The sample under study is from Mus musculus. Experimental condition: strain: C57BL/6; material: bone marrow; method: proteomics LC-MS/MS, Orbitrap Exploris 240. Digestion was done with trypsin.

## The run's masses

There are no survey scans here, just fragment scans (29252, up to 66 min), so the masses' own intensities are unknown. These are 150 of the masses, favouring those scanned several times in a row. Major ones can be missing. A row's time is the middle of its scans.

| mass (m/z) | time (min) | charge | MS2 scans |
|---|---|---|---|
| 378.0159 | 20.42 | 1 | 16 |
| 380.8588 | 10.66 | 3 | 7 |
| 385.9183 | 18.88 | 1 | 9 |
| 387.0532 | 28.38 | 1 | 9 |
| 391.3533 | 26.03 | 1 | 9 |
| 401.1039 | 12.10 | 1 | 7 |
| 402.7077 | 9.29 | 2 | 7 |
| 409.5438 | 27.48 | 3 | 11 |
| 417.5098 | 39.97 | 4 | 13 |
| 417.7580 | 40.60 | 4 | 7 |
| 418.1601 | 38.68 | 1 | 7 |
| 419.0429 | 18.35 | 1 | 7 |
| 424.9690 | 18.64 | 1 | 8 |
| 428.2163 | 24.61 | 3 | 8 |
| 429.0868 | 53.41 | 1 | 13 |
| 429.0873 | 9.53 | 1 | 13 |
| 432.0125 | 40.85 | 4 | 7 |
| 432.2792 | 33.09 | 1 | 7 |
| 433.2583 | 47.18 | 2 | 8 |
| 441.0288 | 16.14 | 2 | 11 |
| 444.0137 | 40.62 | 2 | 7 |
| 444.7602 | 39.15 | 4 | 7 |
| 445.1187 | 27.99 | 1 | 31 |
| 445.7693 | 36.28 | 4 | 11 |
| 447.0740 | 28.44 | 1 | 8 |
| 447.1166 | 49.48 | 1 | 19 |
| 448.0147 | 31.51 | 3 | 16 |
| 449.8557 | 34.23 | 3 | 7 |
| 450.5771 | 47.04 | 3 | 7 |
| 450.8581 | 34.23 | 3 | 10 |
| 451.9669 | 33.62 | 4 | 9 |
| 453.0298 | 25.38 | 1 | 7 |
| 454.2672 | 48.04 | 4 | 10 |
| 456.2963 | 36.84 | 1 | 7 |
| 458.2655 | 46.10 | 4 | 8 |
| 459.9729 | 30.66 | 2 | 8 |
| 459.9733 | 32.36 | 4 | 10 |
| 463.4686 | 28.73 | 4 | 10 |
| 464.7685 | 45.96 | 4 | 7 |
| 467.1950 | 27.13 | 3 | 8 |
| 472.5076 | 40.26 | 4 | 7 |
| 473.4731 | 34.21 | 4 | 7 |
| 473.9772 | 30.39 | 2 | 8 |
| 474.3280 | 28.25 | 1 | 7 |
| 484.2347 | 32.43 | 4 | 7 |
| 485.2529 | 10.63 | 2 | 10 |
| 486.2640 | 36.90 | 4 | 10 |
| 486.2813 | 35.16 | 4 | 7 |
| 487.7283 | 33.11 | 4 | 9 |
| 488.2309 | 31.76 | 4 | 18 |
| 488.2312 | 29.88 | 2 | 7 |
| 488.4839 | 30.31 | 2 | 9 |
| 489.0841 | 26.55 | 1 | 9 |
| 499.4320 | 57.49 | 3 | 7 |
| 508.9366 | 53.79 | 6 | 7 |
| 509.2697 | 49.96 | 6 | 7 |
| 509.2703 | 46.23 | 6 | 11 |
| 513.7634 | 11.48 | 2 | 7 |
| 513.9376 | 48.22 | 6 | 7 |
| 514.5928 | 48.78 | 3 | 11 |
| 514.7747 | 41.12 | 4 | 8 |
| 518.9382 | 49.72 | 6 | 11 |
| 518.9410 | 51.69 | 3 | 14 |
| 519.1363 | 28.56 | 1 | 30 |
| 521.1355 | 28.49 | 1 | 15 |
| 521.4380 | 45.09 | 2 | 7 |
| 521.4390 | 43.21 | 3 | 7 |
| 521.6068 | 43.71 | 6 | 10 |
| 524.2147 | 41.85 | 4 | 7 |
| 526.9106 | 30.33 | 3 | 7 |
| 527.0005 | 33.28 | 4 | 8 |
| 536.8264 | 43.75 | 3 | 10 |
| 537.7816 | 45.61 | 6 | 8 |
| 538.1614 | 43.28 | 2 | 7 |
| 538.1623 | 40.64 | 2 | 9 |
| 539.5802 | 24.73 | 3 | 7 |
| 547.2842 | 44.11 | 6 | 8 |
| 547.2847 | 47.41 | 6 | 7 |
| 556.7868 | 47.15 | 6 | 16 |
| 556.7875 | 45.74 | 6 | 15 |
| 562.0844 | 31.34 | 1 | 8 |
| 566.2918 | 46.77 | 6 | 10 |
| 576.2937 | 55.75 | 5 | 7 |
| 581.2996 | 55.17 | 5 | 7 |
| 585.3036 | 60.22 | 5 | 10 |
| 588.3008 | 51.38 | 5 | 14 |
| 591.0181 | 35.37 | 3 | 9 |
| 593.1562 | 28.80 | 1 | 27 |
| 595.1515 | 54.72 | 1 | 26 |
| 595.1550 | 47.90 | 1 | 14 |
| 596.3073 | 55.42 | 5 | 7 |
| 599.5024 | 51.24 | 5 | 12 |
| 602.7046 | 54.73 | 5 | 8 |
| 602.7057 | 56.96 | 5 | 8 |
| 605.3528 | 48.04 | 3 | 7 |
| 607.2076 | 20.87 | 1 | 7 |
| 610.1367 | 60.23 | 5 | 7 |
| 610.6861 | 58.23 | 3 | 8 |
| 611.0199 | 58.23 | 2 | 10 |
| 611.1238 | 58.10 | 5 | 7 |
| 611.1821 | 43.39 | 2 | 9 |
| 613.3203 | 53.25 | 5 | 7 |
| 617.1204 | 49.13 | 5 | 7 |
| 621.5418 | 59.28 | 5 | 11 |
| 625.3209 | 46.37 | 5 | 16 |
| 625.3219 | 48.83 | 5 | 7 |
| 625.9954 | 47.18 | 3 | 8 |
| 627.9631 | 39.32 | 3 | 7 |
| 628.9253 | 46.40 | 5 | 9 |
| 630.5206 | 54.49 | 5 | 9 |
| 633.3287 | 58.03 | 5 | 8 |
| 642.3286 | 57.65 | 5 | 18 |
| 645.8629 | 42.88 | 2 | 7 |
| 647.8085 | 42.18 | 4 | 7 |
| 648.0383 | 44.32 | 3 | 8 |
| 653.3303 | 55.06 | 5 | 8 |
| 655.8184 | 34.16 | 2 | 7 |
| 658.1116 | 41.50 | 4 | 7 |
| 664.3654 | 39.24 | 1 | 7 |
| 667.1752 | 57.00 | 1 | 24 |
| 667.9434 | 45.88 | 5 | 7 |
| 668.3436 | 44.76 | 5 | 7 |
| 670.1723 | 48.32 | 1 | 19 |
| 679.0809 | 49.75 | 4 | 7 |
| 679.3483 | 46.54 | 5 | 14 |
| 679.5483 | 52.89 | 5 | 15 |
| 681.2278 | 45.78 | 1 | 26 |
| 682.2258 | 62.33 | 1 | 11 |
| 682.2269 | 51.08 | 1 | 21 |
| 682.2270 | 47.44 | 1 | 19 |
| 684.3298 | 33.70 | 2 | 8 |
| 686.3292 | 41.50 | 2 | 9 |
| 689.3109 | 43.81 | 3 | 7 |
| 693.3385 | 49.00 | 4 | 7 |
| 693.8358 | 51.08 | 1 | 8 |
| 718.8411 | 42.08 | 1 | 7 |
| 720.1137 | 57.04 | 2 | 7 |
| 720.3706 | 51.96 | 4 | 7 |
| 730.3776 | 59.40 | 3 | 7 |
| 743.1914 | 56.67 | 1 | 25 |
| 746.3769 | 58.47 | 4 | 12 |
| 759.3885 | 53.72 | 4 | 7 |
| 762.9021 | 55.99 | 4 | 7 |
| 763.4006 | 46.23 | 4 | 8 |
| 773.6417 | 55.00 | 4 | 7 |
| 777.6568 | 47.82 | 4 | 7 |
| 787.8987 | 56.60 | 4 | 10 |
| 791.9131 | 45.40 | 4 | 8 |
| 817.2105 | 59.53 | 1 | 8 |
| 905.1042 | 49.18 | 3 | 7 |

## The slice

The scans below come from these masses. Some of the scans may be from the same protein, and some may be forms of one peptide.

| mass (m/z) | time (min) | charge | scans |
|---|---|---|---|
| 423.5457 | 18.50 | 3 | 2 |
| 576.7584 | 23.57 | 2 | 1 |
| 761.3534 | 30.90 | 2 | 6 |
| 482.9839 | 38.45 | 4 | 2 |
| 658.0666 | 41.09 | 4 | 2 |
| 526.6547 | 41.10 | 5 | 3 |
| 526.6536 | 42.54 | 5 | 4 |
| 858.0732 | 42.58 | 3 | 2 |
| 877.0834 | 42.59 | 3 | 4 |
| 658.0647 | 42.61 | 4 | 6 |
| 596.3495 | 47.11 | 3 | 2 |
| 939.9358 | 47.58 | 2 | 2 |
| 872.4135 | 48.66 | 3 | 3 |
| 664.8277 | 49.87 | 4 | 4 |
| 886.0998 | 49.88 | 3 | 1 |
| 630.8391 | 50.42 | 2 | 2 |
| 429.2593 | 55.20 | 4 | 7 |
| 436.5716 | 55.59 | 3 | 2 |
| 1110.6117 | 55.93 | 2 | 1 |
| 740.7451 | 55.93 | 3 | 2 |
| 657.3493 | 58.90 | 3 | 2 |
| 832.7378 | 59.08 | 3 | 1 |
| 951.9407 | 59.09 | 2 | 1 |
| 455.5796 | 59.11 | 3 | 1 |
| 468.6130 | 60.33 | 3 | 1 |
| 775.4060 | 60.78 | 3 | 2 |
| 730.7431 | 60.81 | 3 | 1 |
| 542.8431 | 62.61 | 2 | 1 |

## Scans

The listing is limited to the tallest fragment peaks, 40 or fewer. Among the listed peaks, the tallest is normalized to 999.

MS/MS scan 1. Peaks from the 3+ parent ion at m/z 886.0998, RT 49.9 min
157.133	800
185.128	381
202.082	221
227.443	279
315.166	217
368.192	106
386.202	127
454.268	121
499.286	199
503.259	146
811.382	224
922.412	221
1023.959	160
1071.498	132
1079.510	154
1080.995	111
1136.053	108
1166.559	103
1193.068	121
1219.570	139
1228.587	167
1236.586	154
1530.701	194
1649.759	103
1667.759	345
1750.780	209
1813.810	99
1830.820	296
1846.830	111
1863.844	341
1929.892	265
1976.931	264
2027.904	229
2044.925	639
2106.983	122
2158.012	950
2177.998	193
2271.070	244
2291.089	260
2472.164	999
Ions assigned: 503.259 y4, 811.382 y7, 1166.559 y10, 1530.701 y13, 1667.759 y14, 1830.820 y15, 1929.892 y16, 2044.925 y17, 2158.012 y18, 1079.510 y18^2, 2271.070 y19, 1136.053 y19^2, 1193.068 y20^2, 2472.164 y21, 1236.586 y21^2, 185.128 b2, 386.202 b4, 499.286 b5, 2291.089 b20, 922.412 y8-17, 1649.759 y14-18, 1813.810 y15-17, 2027.904 y17-17, 368.192 b4-18, 157.133 a2, 202.082 internal-SN, 315.166 internal-LSN
Candidate peptides:
  ALSNLIDVYHNYSNIQGNHHALY (99%)
Source protein: Protein S100-A8 (S100a8, P27005)

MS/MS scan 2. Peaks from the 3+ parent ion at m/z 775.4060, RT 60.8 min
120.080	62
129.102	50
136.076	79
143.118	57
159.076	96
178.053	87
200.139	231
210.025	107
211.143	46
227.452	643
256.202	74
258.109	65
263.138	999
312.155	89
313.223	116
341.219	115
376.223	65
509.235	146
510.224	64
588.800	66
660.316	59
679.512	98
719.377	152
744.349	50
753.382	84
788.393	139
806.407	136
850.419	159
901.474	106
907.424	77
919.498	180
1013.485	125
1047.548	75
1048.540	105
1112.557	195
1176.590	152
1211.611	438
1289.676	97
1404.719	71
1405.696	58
Ions assigned: 263.138 y2, 376.223 y3, 509.235 b4, 719.377 b6, 806.407 b7, 919.498 b8, 1047.548 b9, 1176.590 b10, 588.800 b10^2, 1289.676 b11, 1404.719 b12, 753.382 b13^2, 788.393 b7-18, 901.474 b8-18, 211.143 internal-PL, 258.109 internal-QE, 120.080 immonium F
Candidate peptides:
  HLEEPLSLQELDTSSGVLLPF (99%)
Source protein: Coronin-1A (Coro1a, O89053)

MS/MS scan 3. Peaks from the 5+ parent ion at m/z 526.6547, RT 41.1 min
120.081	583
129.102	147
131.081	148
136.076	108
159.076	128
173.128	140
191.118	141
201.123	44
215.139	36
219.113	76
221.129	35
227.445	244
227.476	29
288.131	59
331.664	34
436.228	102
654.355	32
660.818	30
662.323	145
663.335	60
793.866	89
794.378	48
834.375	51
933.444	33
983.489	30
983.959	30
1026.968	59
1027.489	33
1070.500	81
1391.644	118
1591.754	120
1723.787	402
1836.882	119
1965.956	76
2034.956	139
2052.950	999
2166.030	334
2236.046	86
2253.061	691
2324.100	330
Ions assigned: 436.228 y3, 662.323 y5, 331.664 y5^2, 834.375 y6, 933.444 y7, 1070.500 y8, 793.866 y12^2, 1723.787 y13, 1836.882 y14, 2052.950 y16, 1026.968 y16^2, 2166.030 y17, 2253.061 y18, 2324.100 y19, 159.076 b2, 2034.956 y16-18, 2236.046 y18-17, 288.131 b3-18, 131.081 a2, 173.128 internal-SL-28, 191.118 internal-FA-28, 201.123 internal-SL, 219.113 internal-FA, 120.081 immonium F
Candidate peptides:
  GTFASLSELHC[Carbamidomethyl]DKLHVD[Carbamidomethyl]PENFR (90%)
Source protein: Hemoglobin subunit beta-1 (Hbb-b1, P02088) (or a close relative)

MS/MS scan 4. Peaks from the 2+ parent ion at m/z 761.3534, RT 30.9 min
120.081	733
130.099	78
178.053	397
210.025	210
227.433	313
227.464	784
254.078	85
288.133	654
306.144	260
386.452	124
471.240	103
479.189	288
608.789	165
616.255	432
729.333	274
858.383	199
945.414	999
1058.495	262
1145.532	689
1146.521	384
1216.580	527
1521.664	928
Against scan 3, the neutral mass is about 1107.54 Da lighter. Moved by the same mass: scan 3's y13 to 616.255 (y4 here), y14 to 729.333 (y5 here), y16 to 945.414 (y7 here), y17 to 1058.495 (y8 here), y18 to 1145.532 (y9 here).
Ions assigned: 479.189 y3, 616.255 y4, 729.333 y5, 858.383 y6, 945.414 y7, 1058.495 y8, 1145.532 y9, 1216.580 y10, 608.789 y10^2, 306.144 b3, 288.133 b3-18, 120.081 immonium F
Candidate peptides:
  GTFASLSELHC[Carbamidomethyl]D[Carbamidomethyl]K (70%)
  GTFASLSELH[Carbamidomethyl]C[Carbamidomethyl]DK (5%)
Localization is not certain.
Source protein: Hemoglobin subunit beta-1 (Hbb-b1, P02088) (or a close relative), if the peptide is right

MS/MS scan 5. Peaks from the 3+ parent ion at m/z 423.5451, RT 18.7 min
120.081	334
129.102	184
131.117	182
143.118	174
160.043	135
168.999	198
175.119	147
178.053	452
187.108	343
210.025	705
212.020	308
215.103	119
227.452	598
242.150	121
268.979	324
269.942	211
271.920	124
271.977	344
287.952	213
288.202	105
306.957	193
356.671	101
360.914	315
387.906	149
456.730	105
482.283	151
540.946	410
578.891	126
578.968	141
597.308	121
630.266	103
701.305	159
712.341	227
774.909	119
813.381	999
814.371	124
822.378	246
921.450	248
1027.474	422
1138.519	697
Ions assigned: 175.119 y1, 288.202 y2, 482.283 y3, 597.308 y4, 712.341 y5, 356.671 y5^2, 813.381 y6, 456.730 y7^2, 1027.474 y8, 242.150 b2, 1138.519 y9-17
Candidate peptides:
  LQDVTDDH[Carbamidomethyl]IR (75%)
Source protein: Flavin reductase (NADPH) (Blvrb, Q923D2), if the peptide is right

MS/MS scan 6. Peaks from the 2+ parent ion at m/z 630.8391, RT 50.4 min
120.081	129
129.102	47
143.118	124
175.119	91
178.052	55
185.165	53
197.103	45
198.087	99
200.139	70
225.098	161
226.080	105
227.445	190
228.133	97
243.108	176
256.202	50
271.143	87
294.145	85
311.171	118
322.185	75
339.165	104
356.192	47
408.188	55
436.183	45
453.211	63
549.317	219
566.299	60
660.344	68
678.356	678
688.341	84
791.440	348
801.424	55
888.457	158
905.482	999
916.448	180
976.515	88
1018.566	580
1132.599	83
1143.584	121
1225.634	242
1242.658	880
Ions assigned: 175.119 y1, 322.185 y2, 549.317 y4, 678.356 y5, 791.440 y6, 905.482 y7, 1018.566 y8, 1132.599 y9, 243.108 b2, 356.192 b3, 660.344 y5-18, 888.457 y7-17, 225.098 b2-18, 226.080 b2-17, 339.165 b3-17, 453.211 b4-17, 200.139 internal-NI-28, 228.133 internal-NI, 120.081 immonium F
Candidate peptides:
  QNINIENLFR (99%)
Source protein: Protein S100-A8 (S100a8, P27005)

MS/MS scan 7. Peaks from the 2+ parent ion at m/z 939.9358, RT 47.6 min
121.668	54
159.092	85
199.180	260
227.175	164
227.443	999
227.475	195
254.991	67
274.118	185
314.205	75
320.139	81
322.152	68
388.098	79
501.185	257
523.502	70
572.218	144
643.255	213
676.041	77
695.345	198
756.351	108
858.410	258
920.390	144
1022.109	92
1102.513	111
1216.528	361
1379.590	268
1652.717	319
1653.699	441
Ions assigned: 695.345 y6, 858.410 y7, 1216.528 y10, 1379.590 y11, 1652.717 y13, 227.175 b2, 314.205 b3, 199.180 a2, 159.092 immonium W
Candidate peptides:
  LISWYDNEYGYSNRV (90%)
Source protein: Glyceraldehyde-3-phosphate dehydrogenase (Gapdh, P16858)

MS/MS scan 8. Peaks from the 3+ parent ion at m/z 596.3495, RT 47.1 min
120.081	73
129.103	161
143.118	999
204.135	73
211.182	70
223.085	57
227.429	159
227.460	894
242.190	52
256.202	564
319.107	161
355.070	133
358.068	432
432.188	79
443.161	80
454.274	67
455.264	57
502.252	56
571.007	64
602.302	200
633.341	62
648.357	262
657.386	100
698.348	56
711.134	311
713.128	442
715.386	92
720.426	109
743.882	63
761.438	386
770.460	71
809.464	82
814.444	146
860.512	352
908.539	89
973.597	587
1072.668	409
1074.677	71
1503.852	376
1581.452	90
Ions assigned: 204.135 y2, 454.274 y4, 648.357 y6, 761.438 y7, 860.512 y8, 973.597 y9, 1072.668 y10, 1503.852 y14, 455.264 b4, 602.302 b5, 715.386 b6, 814.444 b7, 129.103 y1-18, 698.348 b6-17, 143.118 a1, 256.202 a2, 319.107 internal-GNM[Oxidation]
Candidate peptides:
  [Carbamidomethyl]-LLGNM[Oxidation]IVIVLGHHLGK (65%)
Source protein: Hemoglobin subunit beta-1 (Hbb-b1, P02088) (or a close relative), if the peptide is right

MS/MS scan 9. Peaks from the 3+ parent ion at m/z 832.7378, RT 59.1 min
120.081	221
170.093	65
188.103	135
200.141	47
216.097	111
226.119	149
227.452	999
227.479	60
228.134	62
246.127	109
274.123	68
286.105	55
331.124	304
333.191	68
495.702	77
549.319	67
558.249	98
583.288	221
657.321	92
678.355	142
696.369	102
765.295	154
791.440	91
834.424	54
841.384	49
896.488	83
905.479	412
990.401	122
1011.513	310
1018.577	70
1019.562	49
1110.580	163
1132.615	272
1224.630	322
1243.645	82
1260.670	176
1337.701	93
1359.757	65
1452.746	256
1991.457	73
Against scan 6, the neutral mass is about 1235.53 Da heavier. The peaks in common include scan 6's y4, y5, y6, y7, y8 and y9.
Ions assigned: 549.319 y4, 678.355 y5, 791.440 y6, 905.479 y7, 1018.577 y8, 1132.615 y9, 1260.670 y10, 1359.757 y11, 274.123 b2, 765.295 b6, 990.401 b8, 1243.645 y10-17, 246.127 a2, 120.081 immonium F
Candidate peptides:
  [Carbamyl]-MVTTEC[Carbamidomethyl]PQFVQNINIENLFR (85%)
Source protein: Protein S100-A8 (S100a8, P27005)

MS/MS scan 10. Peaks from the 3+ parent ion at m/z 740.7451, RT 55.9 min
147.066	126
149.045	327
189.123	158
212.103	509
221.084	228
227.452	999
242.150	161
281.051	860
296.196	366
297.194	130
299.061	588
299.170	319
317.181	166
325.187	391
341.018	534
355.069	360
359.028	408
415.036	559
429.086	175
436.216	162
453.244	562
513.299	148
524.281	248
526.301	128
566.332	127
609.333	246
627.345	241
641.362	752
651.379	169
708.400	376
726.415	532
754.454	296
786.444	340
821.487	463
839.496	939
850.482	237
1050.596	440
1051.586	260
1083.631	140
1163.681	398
Ions assigned: 786.444 y7, 1083.631 y10
Candidate peptides:
  [Carbamidomethyl]-TLLGDVPVVADPTVPNVTVTR (25%)
  TLLGDVPVVAD[Carbamidomethyl]PTVPNVTVTR (5%)
  TLLGD[Carbamidomethyl]VPVVADPTVPNVTVTR (5%)
Localization is not certain.
Source protein: Rho GDP-dissociation inhibitor 2 (Arhgdib, Q61599), if the peptide is right

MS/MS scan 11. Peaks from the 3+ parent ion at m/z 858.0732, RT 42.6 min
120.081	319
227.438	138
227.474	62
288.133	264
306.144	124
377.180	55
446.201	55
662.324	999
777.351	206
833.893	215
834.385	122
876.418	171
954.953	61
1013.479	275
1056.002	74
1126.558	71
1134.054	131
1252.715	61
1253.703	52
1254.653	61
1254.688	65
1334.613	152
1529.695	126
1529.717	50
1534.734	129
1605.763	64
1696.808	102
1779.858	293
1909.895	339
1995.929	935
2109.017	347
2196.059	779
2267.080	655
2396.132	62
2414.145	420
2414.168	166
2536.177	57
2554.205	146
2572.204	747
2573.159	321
Relative to scan 3, the neutral mass is about 57.04 Da lighter. The peaks in common include scan 3's y5. Moved by the same mass: that scan's y6 to 777.351, y7 to 876.418, y8 to 1013.479, y14 to 1779.858, y16 to 1995.929.
Ions assigned: 662.324 y5, 777.351 y6, 876.418 y7, 1013.479 y8, 1126.558 y9, 1254.653 y10, 1529.717 y12, 833.893 y13^2, 1779.858 y14, 954.953 y15^2, 1995.929 y16, 2109.017 y17, 2196.059 y18, 2267.080 y19, 1134.054 y19^2, 2414.145 y20, 306.144 b3, 377.180 b4, 1696.808 b15, 2396.132 y20-18, 288.133 b3-18, 446.201 b5-18, 120.081 immonium F
Candidate peptides:
  GTFASLSELHC[Carbamidomethyl]DKLHVDPENFR (90%)
Source protein: Hemoglobin subunit beta-1 (Hbb-b1, P02088) (or a close relative)

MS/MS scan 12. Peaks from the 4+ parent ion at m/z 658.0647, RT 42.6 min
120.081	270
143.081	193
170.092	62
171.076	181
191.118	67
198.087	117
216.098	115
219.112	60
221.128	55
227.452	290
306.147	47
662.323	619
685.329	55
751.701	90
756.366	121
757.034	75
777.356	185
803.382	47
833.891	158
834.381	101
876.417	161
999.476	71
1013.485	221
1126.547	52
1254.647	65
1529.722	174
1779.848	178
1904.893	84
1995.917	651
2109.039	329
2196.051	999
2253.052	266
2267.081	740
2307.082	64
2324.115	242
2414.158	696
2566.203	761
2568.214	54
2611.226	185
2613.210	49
Against scan 11, the neutral mass is about 57.03 Da heavier. The peaks in common include scan 11's y12, y13^2, y14, y16, y17, y18, y19 and y20.
Ions assigned: 662.323 y5, 777.356 y6, 876.417 y7, 1013.485 y8, 1126.547 y9, 1254.647 y10, 1529.722 y12, 833.891 y13^2, 1779.848 y14, 1995.917 y16, 2109.039 y17, 2196.051 y18, 2267.081 y19, 756.366 y19^3, 2414.158 y20, 216.098 b2, 198.087 b2-18, 191.118 internal-FA-28, 219.112 internal-FA, 306.147 internal-FAS, 120.081 immonium F
Candidate peptides:
  [Carbamidomethyl]-GTFASLSELHC[Carbamidomethyl]DKLHVDPENFR (65%)
Source protein: Hemoglobin subunit beta-1 (Hbb-b1, P02088) (or a close relative), if the peptide is right

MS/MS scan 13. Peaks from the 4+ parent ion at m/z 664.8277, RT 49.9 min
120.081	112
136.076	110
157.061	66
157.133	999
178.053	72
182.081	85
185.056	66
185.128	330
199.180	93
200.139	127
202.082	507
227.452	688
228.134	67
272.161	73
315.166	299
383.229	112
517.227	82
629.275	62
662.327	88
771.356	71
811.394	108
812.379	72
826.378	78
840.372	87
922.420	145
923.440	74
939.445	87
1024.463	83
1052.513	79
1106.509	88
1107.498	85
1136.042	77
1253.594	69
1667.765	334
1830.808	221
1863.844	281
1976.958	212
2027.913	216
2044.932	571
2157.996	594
Same neutral mass as scan 1, in a different charge state and at about the same time. The peaks in common include scan 1's b2, y7, y14, y15, y17, y18 and y19^2.
Ions assigned: 182.081 y1, 811.394 y7, 939.445 y8, 1052.513 y9, 1253.594 y11, 1667.765 y14, 1830.808 y15, 2044.932 y17, 2157.996 y18, 1136.042 y19^2, 185.128 b2, 272.161 b3, 922.420 y8-17, 2027.913 y17-17, 157.133 a2, 200.139 internal-NL-28, 202.082 internal-SN, 228.134 internal-NL, 315.166 internal-LSN, 136.076 immonium Y
Candidate peptides:
  ALSNLIDVYHNYSNIQGNHHALY (99%)
Source protein: Protein S100-A8 (S100a8, P27005)

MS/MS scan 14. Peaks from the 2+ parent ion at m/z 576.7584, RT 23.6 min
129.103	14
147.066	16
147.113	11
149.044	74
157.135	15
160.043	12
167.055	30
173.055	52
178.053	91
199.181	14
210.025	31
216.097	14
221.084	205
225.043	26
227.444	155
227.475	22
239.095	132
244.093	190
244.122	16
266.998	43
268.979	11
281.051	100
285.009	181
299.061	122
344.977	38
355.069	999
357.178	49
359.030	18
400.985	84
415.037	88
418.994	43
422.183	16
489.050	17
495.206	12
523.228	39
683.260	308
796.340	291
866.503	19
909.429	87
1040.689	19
Ions assigned: 422.183 y3, 523.228 y4, 683.260 y5, 796.340 y6, 909.429 y7, 173.055 b2, 244.093 b3, 357.178 b4, 216.097 a3
Candidate peptides:
  DGALIC[Carbamidomethyl]TSC[Carbamidomethyl]R (99%)
Source protein: Coronin-1A (Coro1a, O89053)

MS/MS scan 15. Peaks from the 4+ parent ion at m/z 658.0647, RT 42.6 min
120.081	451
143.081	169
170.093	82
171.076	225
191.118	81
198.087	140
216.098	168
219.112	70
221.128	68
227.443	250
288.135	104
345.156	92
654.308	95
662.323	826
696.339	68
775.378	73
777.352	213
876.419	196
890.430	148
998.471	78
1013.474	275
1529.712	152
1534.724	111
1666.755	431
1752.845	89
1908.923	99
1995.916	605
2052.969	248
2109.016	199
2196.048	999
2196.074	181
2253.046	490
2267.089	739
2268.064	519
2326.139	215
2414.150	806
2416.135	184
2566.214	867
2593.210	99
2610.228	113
Ions assigned: nothing assigned
Candidate peptides: unassigned

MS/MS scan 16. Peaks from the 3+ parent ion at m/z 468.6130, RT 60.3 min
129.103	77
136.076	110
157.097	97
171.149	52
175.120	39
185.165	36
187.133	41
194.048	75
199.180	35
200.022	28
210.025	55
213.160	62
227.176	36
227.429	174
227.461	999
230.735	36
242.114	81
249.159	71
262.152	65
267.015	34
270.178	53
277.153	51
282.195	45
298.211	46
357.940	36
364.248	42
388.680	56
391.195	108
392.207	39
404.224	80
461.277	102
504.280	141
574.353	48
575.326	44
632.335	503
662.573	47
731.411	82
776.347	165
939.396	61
Ions assigned: 175.120 y1, 262.152 y2, 391.195 y3, 504.280 y4, 575.326 y5, 632.335 y6, 731.411 y7, 277.153 b2, 461.277 b4, 574.353 b5, 249.159 a2, 136.076 immonium Y
Candidate peptides:
  YLIALVVGALESR (99%)
Source protein: Leukotriene A-4 hydrolase (Lta4h, P24527)

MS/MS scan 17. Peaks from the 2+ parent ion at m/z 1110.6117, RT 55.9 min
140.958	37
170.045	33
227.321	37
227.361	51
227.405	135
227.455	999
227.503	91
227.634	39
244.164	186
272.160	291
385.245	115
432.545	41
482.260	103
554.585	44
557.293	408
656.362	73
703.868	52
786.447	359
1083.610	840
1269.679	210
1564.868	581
Ions assigned: 786.447 y7, 1083.610 y10, 1269.679 y12, 1564.868 y15, 272.160 b2, 385.245 b3, 557.293 b5, 656.362 b6, 244.164 a2, 482.260 internal-PVVAD
Candidate peptides:
  [Carbamidomethyl]-TLLGDVPVVADPTVPNVTVTR (35%)
Source protein: Rho GDP-dissociation inhibitor 2 (Arhgdib, Q61599), if the peptide is right

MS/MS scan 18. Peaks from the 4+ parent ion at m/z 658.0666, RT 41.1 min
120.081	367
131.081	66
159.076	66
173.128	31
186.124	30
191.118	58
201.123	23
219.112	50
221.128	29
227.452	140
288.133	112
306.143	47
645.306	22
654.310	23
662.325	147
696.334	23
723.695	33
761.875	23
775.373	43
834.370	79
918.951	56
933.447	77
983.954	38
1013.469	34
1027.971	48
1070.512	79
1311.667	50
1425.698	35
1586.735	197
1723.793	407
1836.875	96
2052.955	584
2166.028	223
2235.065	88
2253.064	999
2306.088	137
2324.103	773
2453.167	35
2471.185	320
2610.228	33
The same neutral mass as scan 3, in a different charge state and at about the same time. The peaks in common include that scan's y6, y7, y13, y14, y16, y17, y18 and y19.
Ions assigned: 662.325 y5, 834.370 y6, 933.447 y7, 1311.667 y10, 1586.735 y12, 1723.793 y13, 1836.875 y14, 918.951 y14^2, 2052.955 y16, 2166.028 y17, 2253.064 y18, 2324.103 y19, 775.373 y19^3, 2471.185 y20, 159.076 b2, 306.143 b3, 2235.065 y18-18, 2306.088 y19-18, 2453.167 y20-18, 288.133 b3-18, 131.081 a2, 173.128 internal-SL-28, 191.118 internal-FA-28, 201.123 internal-SL, 219.112 internal-FA, 120.081 immonium F
Candidate peptides:
  GTFASLSELHC[Carbamidomethyl]DKLHVD[Carbamidomethyl]PENFR (75%)
Source protein: Hemoglobin subunit beta-1 (Hbb-b1, P02088) (or a close relative), if the peptide is right

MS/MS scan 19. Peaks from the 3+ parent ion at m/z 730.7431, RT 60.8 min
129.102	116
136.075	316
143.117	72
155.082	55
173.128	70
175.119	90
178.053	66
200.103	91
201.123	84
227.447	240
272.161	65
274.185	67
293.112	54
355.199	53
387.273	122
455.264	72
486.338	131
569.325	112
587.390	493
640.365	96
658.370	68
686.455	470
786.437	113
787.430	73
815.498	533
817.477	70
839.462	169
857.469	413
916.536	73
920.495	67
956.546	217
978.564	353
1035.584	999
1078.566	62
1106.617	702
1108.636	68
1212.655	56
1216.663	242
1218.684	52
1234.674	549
Ions assigned: 175.119 y1, 274.185 y2, 387.273 y3, 486.338 y4, 587.390 y5, 686.455 y6, 815.498 y7, 978.564 y8, 1035.584 y9, 1106.617 y10, 1234.674 y11, 272.161 b3, 658.370 b7, 786.437 b8, 857.469 b9, 956.546 b10, 1212.655 b13, 1216.663 y11-18, 355.199 b4-18, 569.325 b6-18, 640.365 b7-18, 839.462 b9-18, 173.128 internal-VT-28, 200.103 internal-AQ, 201.123 internal-VT, 293.112 internal-YE, 136.075 immonium Y
Candidate peptides:
  TGLTTLAQAVQAGYEVTVLVR (99%)
Source protein: Flavin reductase (NADPH) (Blvrb, Q923D2)

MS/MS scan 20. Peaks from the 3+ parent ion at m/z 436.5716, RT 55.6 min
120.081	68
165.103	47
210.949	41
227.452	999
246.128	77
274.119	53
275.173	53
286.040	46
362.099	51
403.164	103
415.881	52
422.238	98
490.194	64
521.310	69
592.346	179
Ions assigned: 275.173 y2, 422.238 y3, 521.310 y4, 592.346 y5, 274.119 b2, 403.164 b3, 490.194 b4, 246.128 a2, 120.081 immonium F
Candidate peptides:
  C[Carbamidomethyl]IESLIAVFQK (99%)
Source protein: Protein S100-A11 (S100a11, P50543)

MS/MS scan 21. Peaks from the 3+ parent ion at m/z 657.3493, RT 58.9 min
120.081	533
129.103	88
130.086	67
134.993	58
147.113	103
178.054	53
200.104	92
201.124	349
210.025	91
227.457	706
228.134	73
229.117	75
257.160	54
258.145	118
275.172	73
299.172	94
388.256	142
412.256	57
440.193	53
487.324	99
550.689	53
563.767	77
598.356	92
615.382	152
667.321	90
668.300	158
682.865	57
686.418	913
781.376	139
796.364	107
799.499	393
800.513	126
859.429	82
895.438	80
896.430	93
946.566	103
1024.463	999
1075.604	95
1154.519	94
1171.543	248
Ions assigned: 147.113 y1, 275.172 y2, 388.256 y3, 487.324 y4, 615.382 y5, 686.418 y6, 799.499 y7, 946.566 y8, 1075.604 y9, 229.117 b2, 668.300 b6, 781.376 b7, 895.438 b8, 1024.463 b9, 1171.543 b10, 129.103 y1-18, 130.086 y1-17, 257.160 y2-18, 258.145 y2-17, 598.356 y5-17, 1154.519 b10-17, 201.124 a2, 200.104 internal-AQ, 228.134 internal-LN, 299.172 internal-AQV, 412.256 internal-LAQV, 120.081 immonium F
Candidate peptides:
  DLSSHQLNEFLAQVLQK (99%)
Source protein: Leukotriene A-4 hydrolase (Lta4h, P24527)

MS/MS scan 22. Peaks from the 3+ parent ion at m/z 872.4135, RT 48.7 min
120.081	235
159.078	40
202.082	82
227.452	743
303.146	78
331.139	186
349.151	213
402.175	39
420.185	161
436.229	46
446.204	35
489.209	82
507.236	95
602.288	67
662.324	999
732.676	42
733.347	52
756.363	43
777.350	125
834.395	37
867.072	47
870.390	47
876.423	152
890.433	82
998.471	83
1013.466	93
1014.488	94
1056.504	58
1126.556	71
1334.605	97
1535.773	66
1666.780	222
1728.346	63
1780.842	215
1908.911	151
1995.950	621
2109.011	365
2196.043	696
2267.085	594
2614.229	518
Compared with scan 11, this peptide measures about 43.02 Da heavier. The peaks in common include that scan's y6, y7, y8, y9, y16, y17, y18 and y19.
Ions assigned: 436.229 y3, 662.324 y5, 777.350 y6, 876.423 y7, 1013.466 y8, 507.236 y8^2, 1126.556 y9, 1666.780 y13, 890.433 y14^2, 1908.911 y15, 1995.950 y16, 998.471 y16^2, 2109.011 y17, 2196.043 y18, 2267.085 y19, 202.082 b2, 349.151 b3, 420.185 b4, 756.363 y12-18^2, 331.139 b3-18, 402.175 b4-18, 489.209 b5-18, 602.288 b6-18, 159.078 internal-AS, 120.081 immonium F
Candidate peptides:
  [Carbamyl]-GTFASLSELHC[Carbamidomethyl]DKLHVDPENFR (85%)
Source protein: Hemoglobin subunit beta-1 (Hbb-b1, P02088) (or a close relative)

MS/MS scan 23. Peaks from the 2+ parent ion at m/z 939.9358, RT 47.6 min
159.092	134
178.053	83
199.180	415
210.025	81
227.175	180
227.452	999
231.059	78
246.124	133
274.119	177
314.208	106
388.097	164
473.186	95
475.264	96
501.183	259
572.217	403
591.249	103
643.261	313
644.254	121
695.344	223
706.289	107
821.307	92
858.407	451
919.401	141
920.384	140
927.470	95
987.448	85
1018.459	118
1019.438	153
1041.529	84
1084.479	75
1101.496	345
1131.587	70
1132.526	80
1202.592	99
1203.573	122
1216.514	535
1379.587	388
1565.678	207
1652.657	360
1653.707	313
The same precursor as scan 7 and at about the same time. The peaks in common include scan 7's b2, b3, y6, y7, y10 and y11.
Ions assigned: 475.264 y4, 695.344 y6, 858.407 y7, 987.448 y8, 1101.496 y9, 1216.514 y10, 1379.587 y11, 1565.678 y12, 227.175 b2, 314.208 b3, 1084.479 y9-17, 199.180 a2, 159.092 immonium W
Candidate peptides:
  LISWYDNEYGYSNRV (99%)
Source protein: Glyceraldehyde-3-phosphate dehydrogenase (Gapdh, P16858)

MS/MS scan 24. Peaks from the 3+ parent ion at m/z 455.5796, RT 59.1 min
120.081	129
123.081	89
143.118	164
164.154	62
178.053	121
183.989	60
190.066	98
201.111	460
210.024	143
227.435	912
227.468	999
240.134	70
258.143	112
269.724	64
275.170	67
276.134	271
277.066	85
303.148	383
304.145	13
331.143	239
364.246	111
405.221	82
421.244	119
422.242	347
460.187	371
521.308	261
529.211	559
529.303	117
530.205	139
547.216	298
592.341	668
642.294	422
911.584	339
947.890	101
Compared with scan 20, the neutral mass is about 57.02 Da heavier. Shared peaks include scan 20's y2, y3, y4 and y5. Moved by the same mass: that scan's b2 to 331.143, b3 to 460.187, b4 to 547.216.
Ions assigned: 275.170 y2, 422.242 y3, 521.308 y4, 592.341 y5, 331.143 b2, 460.187 b3, 547.216 b4, 258.143 y2-17, 405.221 y3-17, 529.211 b4-18, 642.294 b5-18, 190.066 a1, 303.148 a2, 276.134 internal-FQ, 120.081 immonium F
Candidate peptides:
  [Carbamidomethyl]-C[Carbamidomethyl]IESLIAVFQK (75%)
Source protein: Protein S100-A11 (S100a11, P50543), if the peptide is right

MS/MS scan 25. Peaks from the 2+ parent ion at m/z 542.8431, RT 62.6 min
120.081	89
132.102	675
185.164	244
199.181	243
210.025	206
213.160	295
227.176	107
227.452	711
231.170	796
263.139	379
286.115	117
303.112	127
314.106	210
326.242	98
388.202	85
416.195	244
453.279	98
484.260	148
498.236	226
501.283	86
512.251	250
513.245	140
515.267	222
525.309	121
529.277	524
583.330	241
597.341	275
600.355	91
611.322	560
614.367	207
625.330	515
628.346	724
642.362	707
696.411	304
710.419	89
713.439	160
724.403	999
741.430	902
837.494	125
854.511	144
Ions assigned: 132.102 y1, 231.170 y2, 227.176 b2, 529.277 b5, 642.362 b6, 741.430 b7, 854.511 b8, 213.160 y2-18, 326.242 y3-18, 512.251 b5-17, 625.330 b6-17, 724.403 b7-17, 837.494 b8-17, 199.181 a2, 501.283 a5, 614.367 a6, 713.439 a7, 303.112 internal-GNM, 416.195 internal-LGNM
Candidate peptides:
  LLGNMIVIVL (95%)
Source protein: Hemoglobin subunit beta-1 (Hbb-b1, P02088) (or a close relative)

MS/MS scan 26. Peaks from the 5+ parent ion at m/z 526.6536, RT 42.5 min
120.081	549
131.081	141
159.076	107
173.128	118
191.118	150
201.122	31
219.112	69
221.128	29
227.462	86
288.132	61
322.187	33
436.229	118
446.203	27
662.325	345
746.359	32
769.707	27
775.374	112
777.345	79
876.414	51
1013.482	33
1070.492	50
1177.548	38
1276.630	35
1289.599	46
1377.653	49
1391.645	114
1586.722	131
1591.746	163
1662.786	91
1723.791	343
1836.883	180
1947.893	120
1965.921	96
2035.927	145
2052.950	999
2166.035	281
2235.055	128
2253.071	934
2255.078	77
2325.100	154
Ions assigned: 322.187 y2, 436.229 y3, 662.325 y5, 777.345 y6, 876.414 y7, 1070.492 y8, 1586.722 y12, 1723.791 y13, 1836.883 y14, 1965.921 y15, 2052.950 y16, 2166.035 y17, 2253.071 y18, 775.374 y19^3, 159.076 b2, 1947.893 y15-18, 2035.927 y16-17, 2235.055 y18-18, 288.132 b3-18, 446.203 b5-18, 131.081 a2, 173.128 internal-SL-28, 191.118 internal-FA-28, 201.122 internal-SL, 219.112 internal-FA, 120.081 immonium F
Candidate peptides:
  GTFASLSELHC[Carbamidomethyl]DKLH[Carbamidomethyl]VDPENFR (35%)
  GTFASLSELHC[Carbamidomethyl]D[Carbamidomethyl]KLHVDPENFR (20%)
  GTFASLSELH[Carbamidomethyl]C[Carbamidomethyl]DKLHVDPENFR (15%)
Localization is not certain.
Source protein: Hemoglobin subunit beta-1 (Hbb-b1, P02088) (or a close relative), if the peptide is right

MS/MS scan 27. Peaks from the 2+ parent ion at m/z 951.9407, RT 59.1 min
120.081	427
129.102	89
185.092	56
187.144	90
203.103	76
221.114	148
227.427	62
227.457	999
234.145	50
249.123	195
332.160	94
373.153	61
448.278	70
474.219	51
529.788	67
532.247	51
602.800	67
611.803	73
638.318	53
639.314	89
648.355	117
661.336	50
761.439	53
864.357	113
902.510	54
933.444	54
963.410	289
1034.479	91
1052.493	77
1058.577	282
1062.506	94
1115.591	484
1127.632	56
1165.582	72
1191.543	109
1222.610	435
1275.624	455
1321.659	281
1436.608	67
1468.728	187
Ions assigned: 221.114 y2, 373.153 b3, 864.357 b8, 963.410 b9, 1062.506 b10, 1191.543 b11, 1436.608 b14, 203.103 y2-18, 120.081 immonium F
Candidate peptides:
  WGEAGAEYVVESTGVFTT (90%)
Source protein: Glyceraldehyde-3-phosphate dehydrogenase (Gapdh, P16858)

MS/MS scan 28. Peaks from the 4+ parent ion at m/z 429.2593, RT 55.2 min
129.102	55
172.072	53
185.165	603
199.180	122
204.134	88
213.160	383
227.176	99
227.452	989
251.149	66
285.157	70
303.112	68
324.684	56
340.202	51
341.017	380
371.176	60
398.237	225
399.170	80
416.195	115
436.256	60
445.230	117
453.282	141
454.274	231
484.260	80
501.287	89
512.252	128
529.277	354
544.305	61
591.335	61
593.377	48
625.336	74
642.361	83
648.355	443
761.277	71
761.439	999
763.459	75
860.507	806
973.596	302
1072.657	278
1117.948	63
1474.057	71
Against scan 25, the neutral mass is about 629.34 Da heavier. Shared peaks include that scan's b2, b5 and b6. Moved by the same mass: scan 25's y1 to 761.439 (y7 here), y2 to 860.507 (y8 here).
Ions assigned: 204.134 y2, 454.274 y4, 591.335 y5, 648.355 y6, 324.684 y6^2, 761.439 y7, 860.507 y8, 973.596 y9, 1072.657 y10, 593.377 y11^2, 227.176 b2, 398.237 b4, 529.277 b5, 642.361 b6, 129.102 y1-18, 512.252 b5-17, 625.336 b6-17, 199.180 a2, 501.287 a5, 172.072 internal-GN, 185.165 internal-IV-28, 213.160 internal-IV, 251.149 internal-HL, 285.157 internal-LGN, 303.112 internal-GNM, 416.195 internal-LGNM, 445.230 internal-LGHH
Candidate peptides:
  LLGNMIVIVLGHHLGK (99%)
Source protein: Hemoglobin subunit beta-1 (Hbb-b1, P02088) (or a close relative)

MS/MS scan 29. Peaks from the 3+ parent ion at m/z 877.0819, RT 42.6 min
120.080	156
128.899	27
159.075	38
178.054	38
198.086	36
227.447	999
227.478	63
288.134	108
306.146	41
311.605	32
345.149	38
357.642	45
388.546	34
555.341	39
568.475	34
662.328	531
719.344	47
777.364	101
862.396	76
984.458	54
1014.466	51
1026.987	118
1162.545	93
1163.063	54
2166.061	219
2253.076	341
Ions assigned: 662.328 y5, 777.364 y6, 862.396 y13^2, 1026.987 y16^2, 2166.061 y17, 2253.076 y18, 1162.545 y19^2, 159.075 b2, 306.146 b3, 984.458 b17^2, 288.134 b3-18, 120.080 immonium F
Candidate peptides:
  GTFASLSELHC[Carbamidomethyl]DKLH[Carbamidomethyl]VDPENFR (15%)
  GTFASLSELH[Carbamidomethyl]C[Carbamidomethyl]DKLHVDPENFR (15%)
  GTFASLSELHC[Carbamidomethyl]D[Carbamidomethyl]KLHVDPENFR (10%)
Localization is not certain.
Source protein: Hemoglobin subunit beta-1 (Hbb-b1, P02088) (or a close relative), if the peptide is right

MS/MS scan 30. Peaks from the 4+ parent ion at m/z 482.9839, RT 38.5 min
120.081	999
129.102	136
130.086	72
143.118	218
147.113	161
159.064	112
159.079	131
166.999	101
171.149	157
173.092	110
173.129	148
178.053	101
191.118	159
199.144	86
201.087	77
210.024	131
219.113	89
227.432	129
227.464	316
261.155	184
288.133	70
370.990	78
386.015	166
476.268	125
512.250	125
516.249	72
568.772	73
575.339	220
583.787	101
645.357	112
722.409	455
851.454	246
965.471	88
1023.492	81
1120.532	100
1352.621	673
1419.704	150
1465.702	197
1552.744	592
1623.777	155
Relative to scan 11, the neutral mass is about 643.29 Da lighter. Moved by the same mass: that scan's y16 to 1352.621 (y11 here), y17 to 1465.702 (y12 here), y18 to 1552.744 (y13 here), y19 to 1623.777 (y14 here).
Ions assigned: 568.772 y9^2, 1352.621 y11, 1465.702 y12, 1552.744 y13, 1623.777 y14, 159.079 b2, 288.133 b3-18, 120.081 immonium F
Candidate peptides:
  GTFASLSELHC[Carbamidomethyl]DKLHVD (65%)
Source protein: Hemoglobin subunit beta-1 (Hbb-b1, P02088) (or a close relative), if the peptide is right

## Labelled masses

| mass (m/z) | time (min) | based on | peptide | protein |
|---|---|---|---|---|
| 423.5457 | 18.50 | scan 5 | LQDVTDDH[Carbamidomethyl]IR (uncertain) | Blvrb, if the peptide is right |
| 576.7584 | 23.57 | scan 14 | DGALIC[Carbamidomethyl]TSC[Carbamidomethyl]R | Coro1a |
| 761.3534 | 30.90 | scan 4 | GTFASLSELHC[Carbamidomethyl]D[Carbamidomethyl]K (uncertain) | Hbb-b1 (or a close relative), if the peptide is right |
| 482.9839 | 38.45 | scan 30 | GTFASLSELHC[Carbamidomethyl]DKLHVD (uncertain) | Hbb-b1 (or a close relative), if the peptide is right |
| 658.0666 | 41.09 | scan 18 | GTFASLSELHC[Carbamidomethyl]DKLHVD[Carbamidomethyl]PENFR (uncertain) | Hbb-b1 (or a close relative), if the peptide is right |
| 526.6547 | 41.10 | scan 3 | GTFASLSELHC[Carbamidomethyl]DKLHVD[Carbamidomethyl]PENFR | Hbb-b1 (or a close relative) |
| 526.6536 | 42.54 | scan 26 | GTFASLSELHC[Carbamidomethyl]DKLH[Carbamidomethyl]VDPENFR (only a guess) | Hbb-b1 (or a close relative), if the peptide is right |
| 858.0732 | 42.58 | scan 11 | GTFASLSELHC[Carbamidomethyl]DKLHVDPENFR | Hbb-b1 (or a close relative) |
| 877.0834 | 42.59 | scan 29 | GTFASLSELHC[Carbamidomethyl]DKLH[Carbamidomethyl]VDPENFR (only a guess) | Hbb-b1 (or a close relative), if the peptide is right |
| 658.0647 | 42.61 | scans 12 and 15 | [Carbamidomethyl]-GTFASLSELHC[Carbamidomethyl]DKLHVDPENFR (uncertain) | Hbb-b1 (or a close relative), if the peptide is right |
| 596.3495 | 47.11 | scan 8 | [Carbamidomethyl]-LLGNM[Oxidation]IVIVLGHHLGK (uncertain) | Hbb-b1 (or a close relative), if the peptide is right |
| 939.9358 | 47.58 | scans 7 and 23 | LISWYDNEYGYSNRV | Gapdh |
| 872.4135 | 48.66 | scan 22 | [Carbamyl]-GTFASLSELHC[Carbamidomethyl]DKLHVDPENFR | Hbb-b1 (or a close relative) |
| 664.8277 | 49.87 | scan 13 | ALSNLIDVYHNYSNIQGNHHALY | S100a8 |
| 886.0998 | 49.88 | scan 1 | ALSNLIDVYHNYSNIQGNHHALY | S100a8 |
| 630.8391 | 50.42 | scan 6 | QNINIENLFR | S100a8 |
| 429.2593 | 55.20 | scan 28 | LLGNMIVIVLGHHLGK | Hbb-b1 (or a close relative) |
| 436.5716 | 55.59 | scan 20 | C[Carbamidomethyl]IESLIAVFQK | S100a11 |
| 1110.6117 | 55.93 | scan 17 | [Carbamidomethyl]-TLLGDVPVVADPTVPNVTVTR (only a guess) | Arhgdib, if the peptide is right |
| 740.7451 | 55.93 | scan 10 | [Carbamidomethyl]-TLLGDVPVVADPTVPNVTVTR (only a guess) | Arhgdib, if the peptide is right |
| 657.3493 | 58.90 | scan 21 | DLSSHQLNEFLAQVLQK | Lta4h |
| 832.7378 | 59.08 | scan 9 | [Carbamyl]-MVTTEC[Carbamidomethyl]PQFVQNINIENLFR | S100a8 |
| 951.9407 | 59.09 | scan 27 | WGEAGAEYVVESTGVFTT | Gapdh |
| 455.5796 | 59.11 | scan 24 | [Carbamidomethyl]-C[Carbamidomethyl]IESLIAVFQK (uncertain) | S100a11, if the peptide is right |
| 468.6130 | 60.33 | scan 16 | YLIALVVGALESR | Lta4h |
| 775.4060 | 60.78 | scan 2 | HLEEPLSLQELDTSSGVLLPF | Coro1a |
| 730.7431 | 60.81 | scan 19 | TGLTTLAQAVQAGYEVTVLVR | Blvrb |
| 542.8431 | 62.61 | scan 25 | LLGNMIVIVL | Hbb-b1 (or a close relative) |

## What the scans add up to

- Scans 1, 6, 9 and 13: 3 peptides of Protein S100-A8 (S100a8, P27005). These scans cover residues 8-30 and 37-56 of its 89 residues.
- Scans 2 and 14: 2 peptides of Coronin-1A (Coro1a, O89053). These scans cover residues 187-196 and 254-274 of its 461 residues.
- Scans 3, 11, 22, 25 and 28: 3 peptides of Hemoglobin subunit beta-1 (Hbb-b1, P02088). These scans cover residues 84-121 of its 147 residues. 2 of the peptides could also come from a close relative. Scans 4, 8, 12, 18, 26, 29 and 30 may belong here too.
- Scans 7, 23 and 27: 2 peptides of Glyceraldehyde-3-phosphate dehydrogenase (Gapdh, P16858). These scans cover residues 85-102 and 308-322 of its 333 residues.
- Scans 16 and 21: 2 peptides of Leukotriene A-4 hydrolase (Lta4h, P24527). These scans cover residues 201-213 and 494-510 of its 611 residues.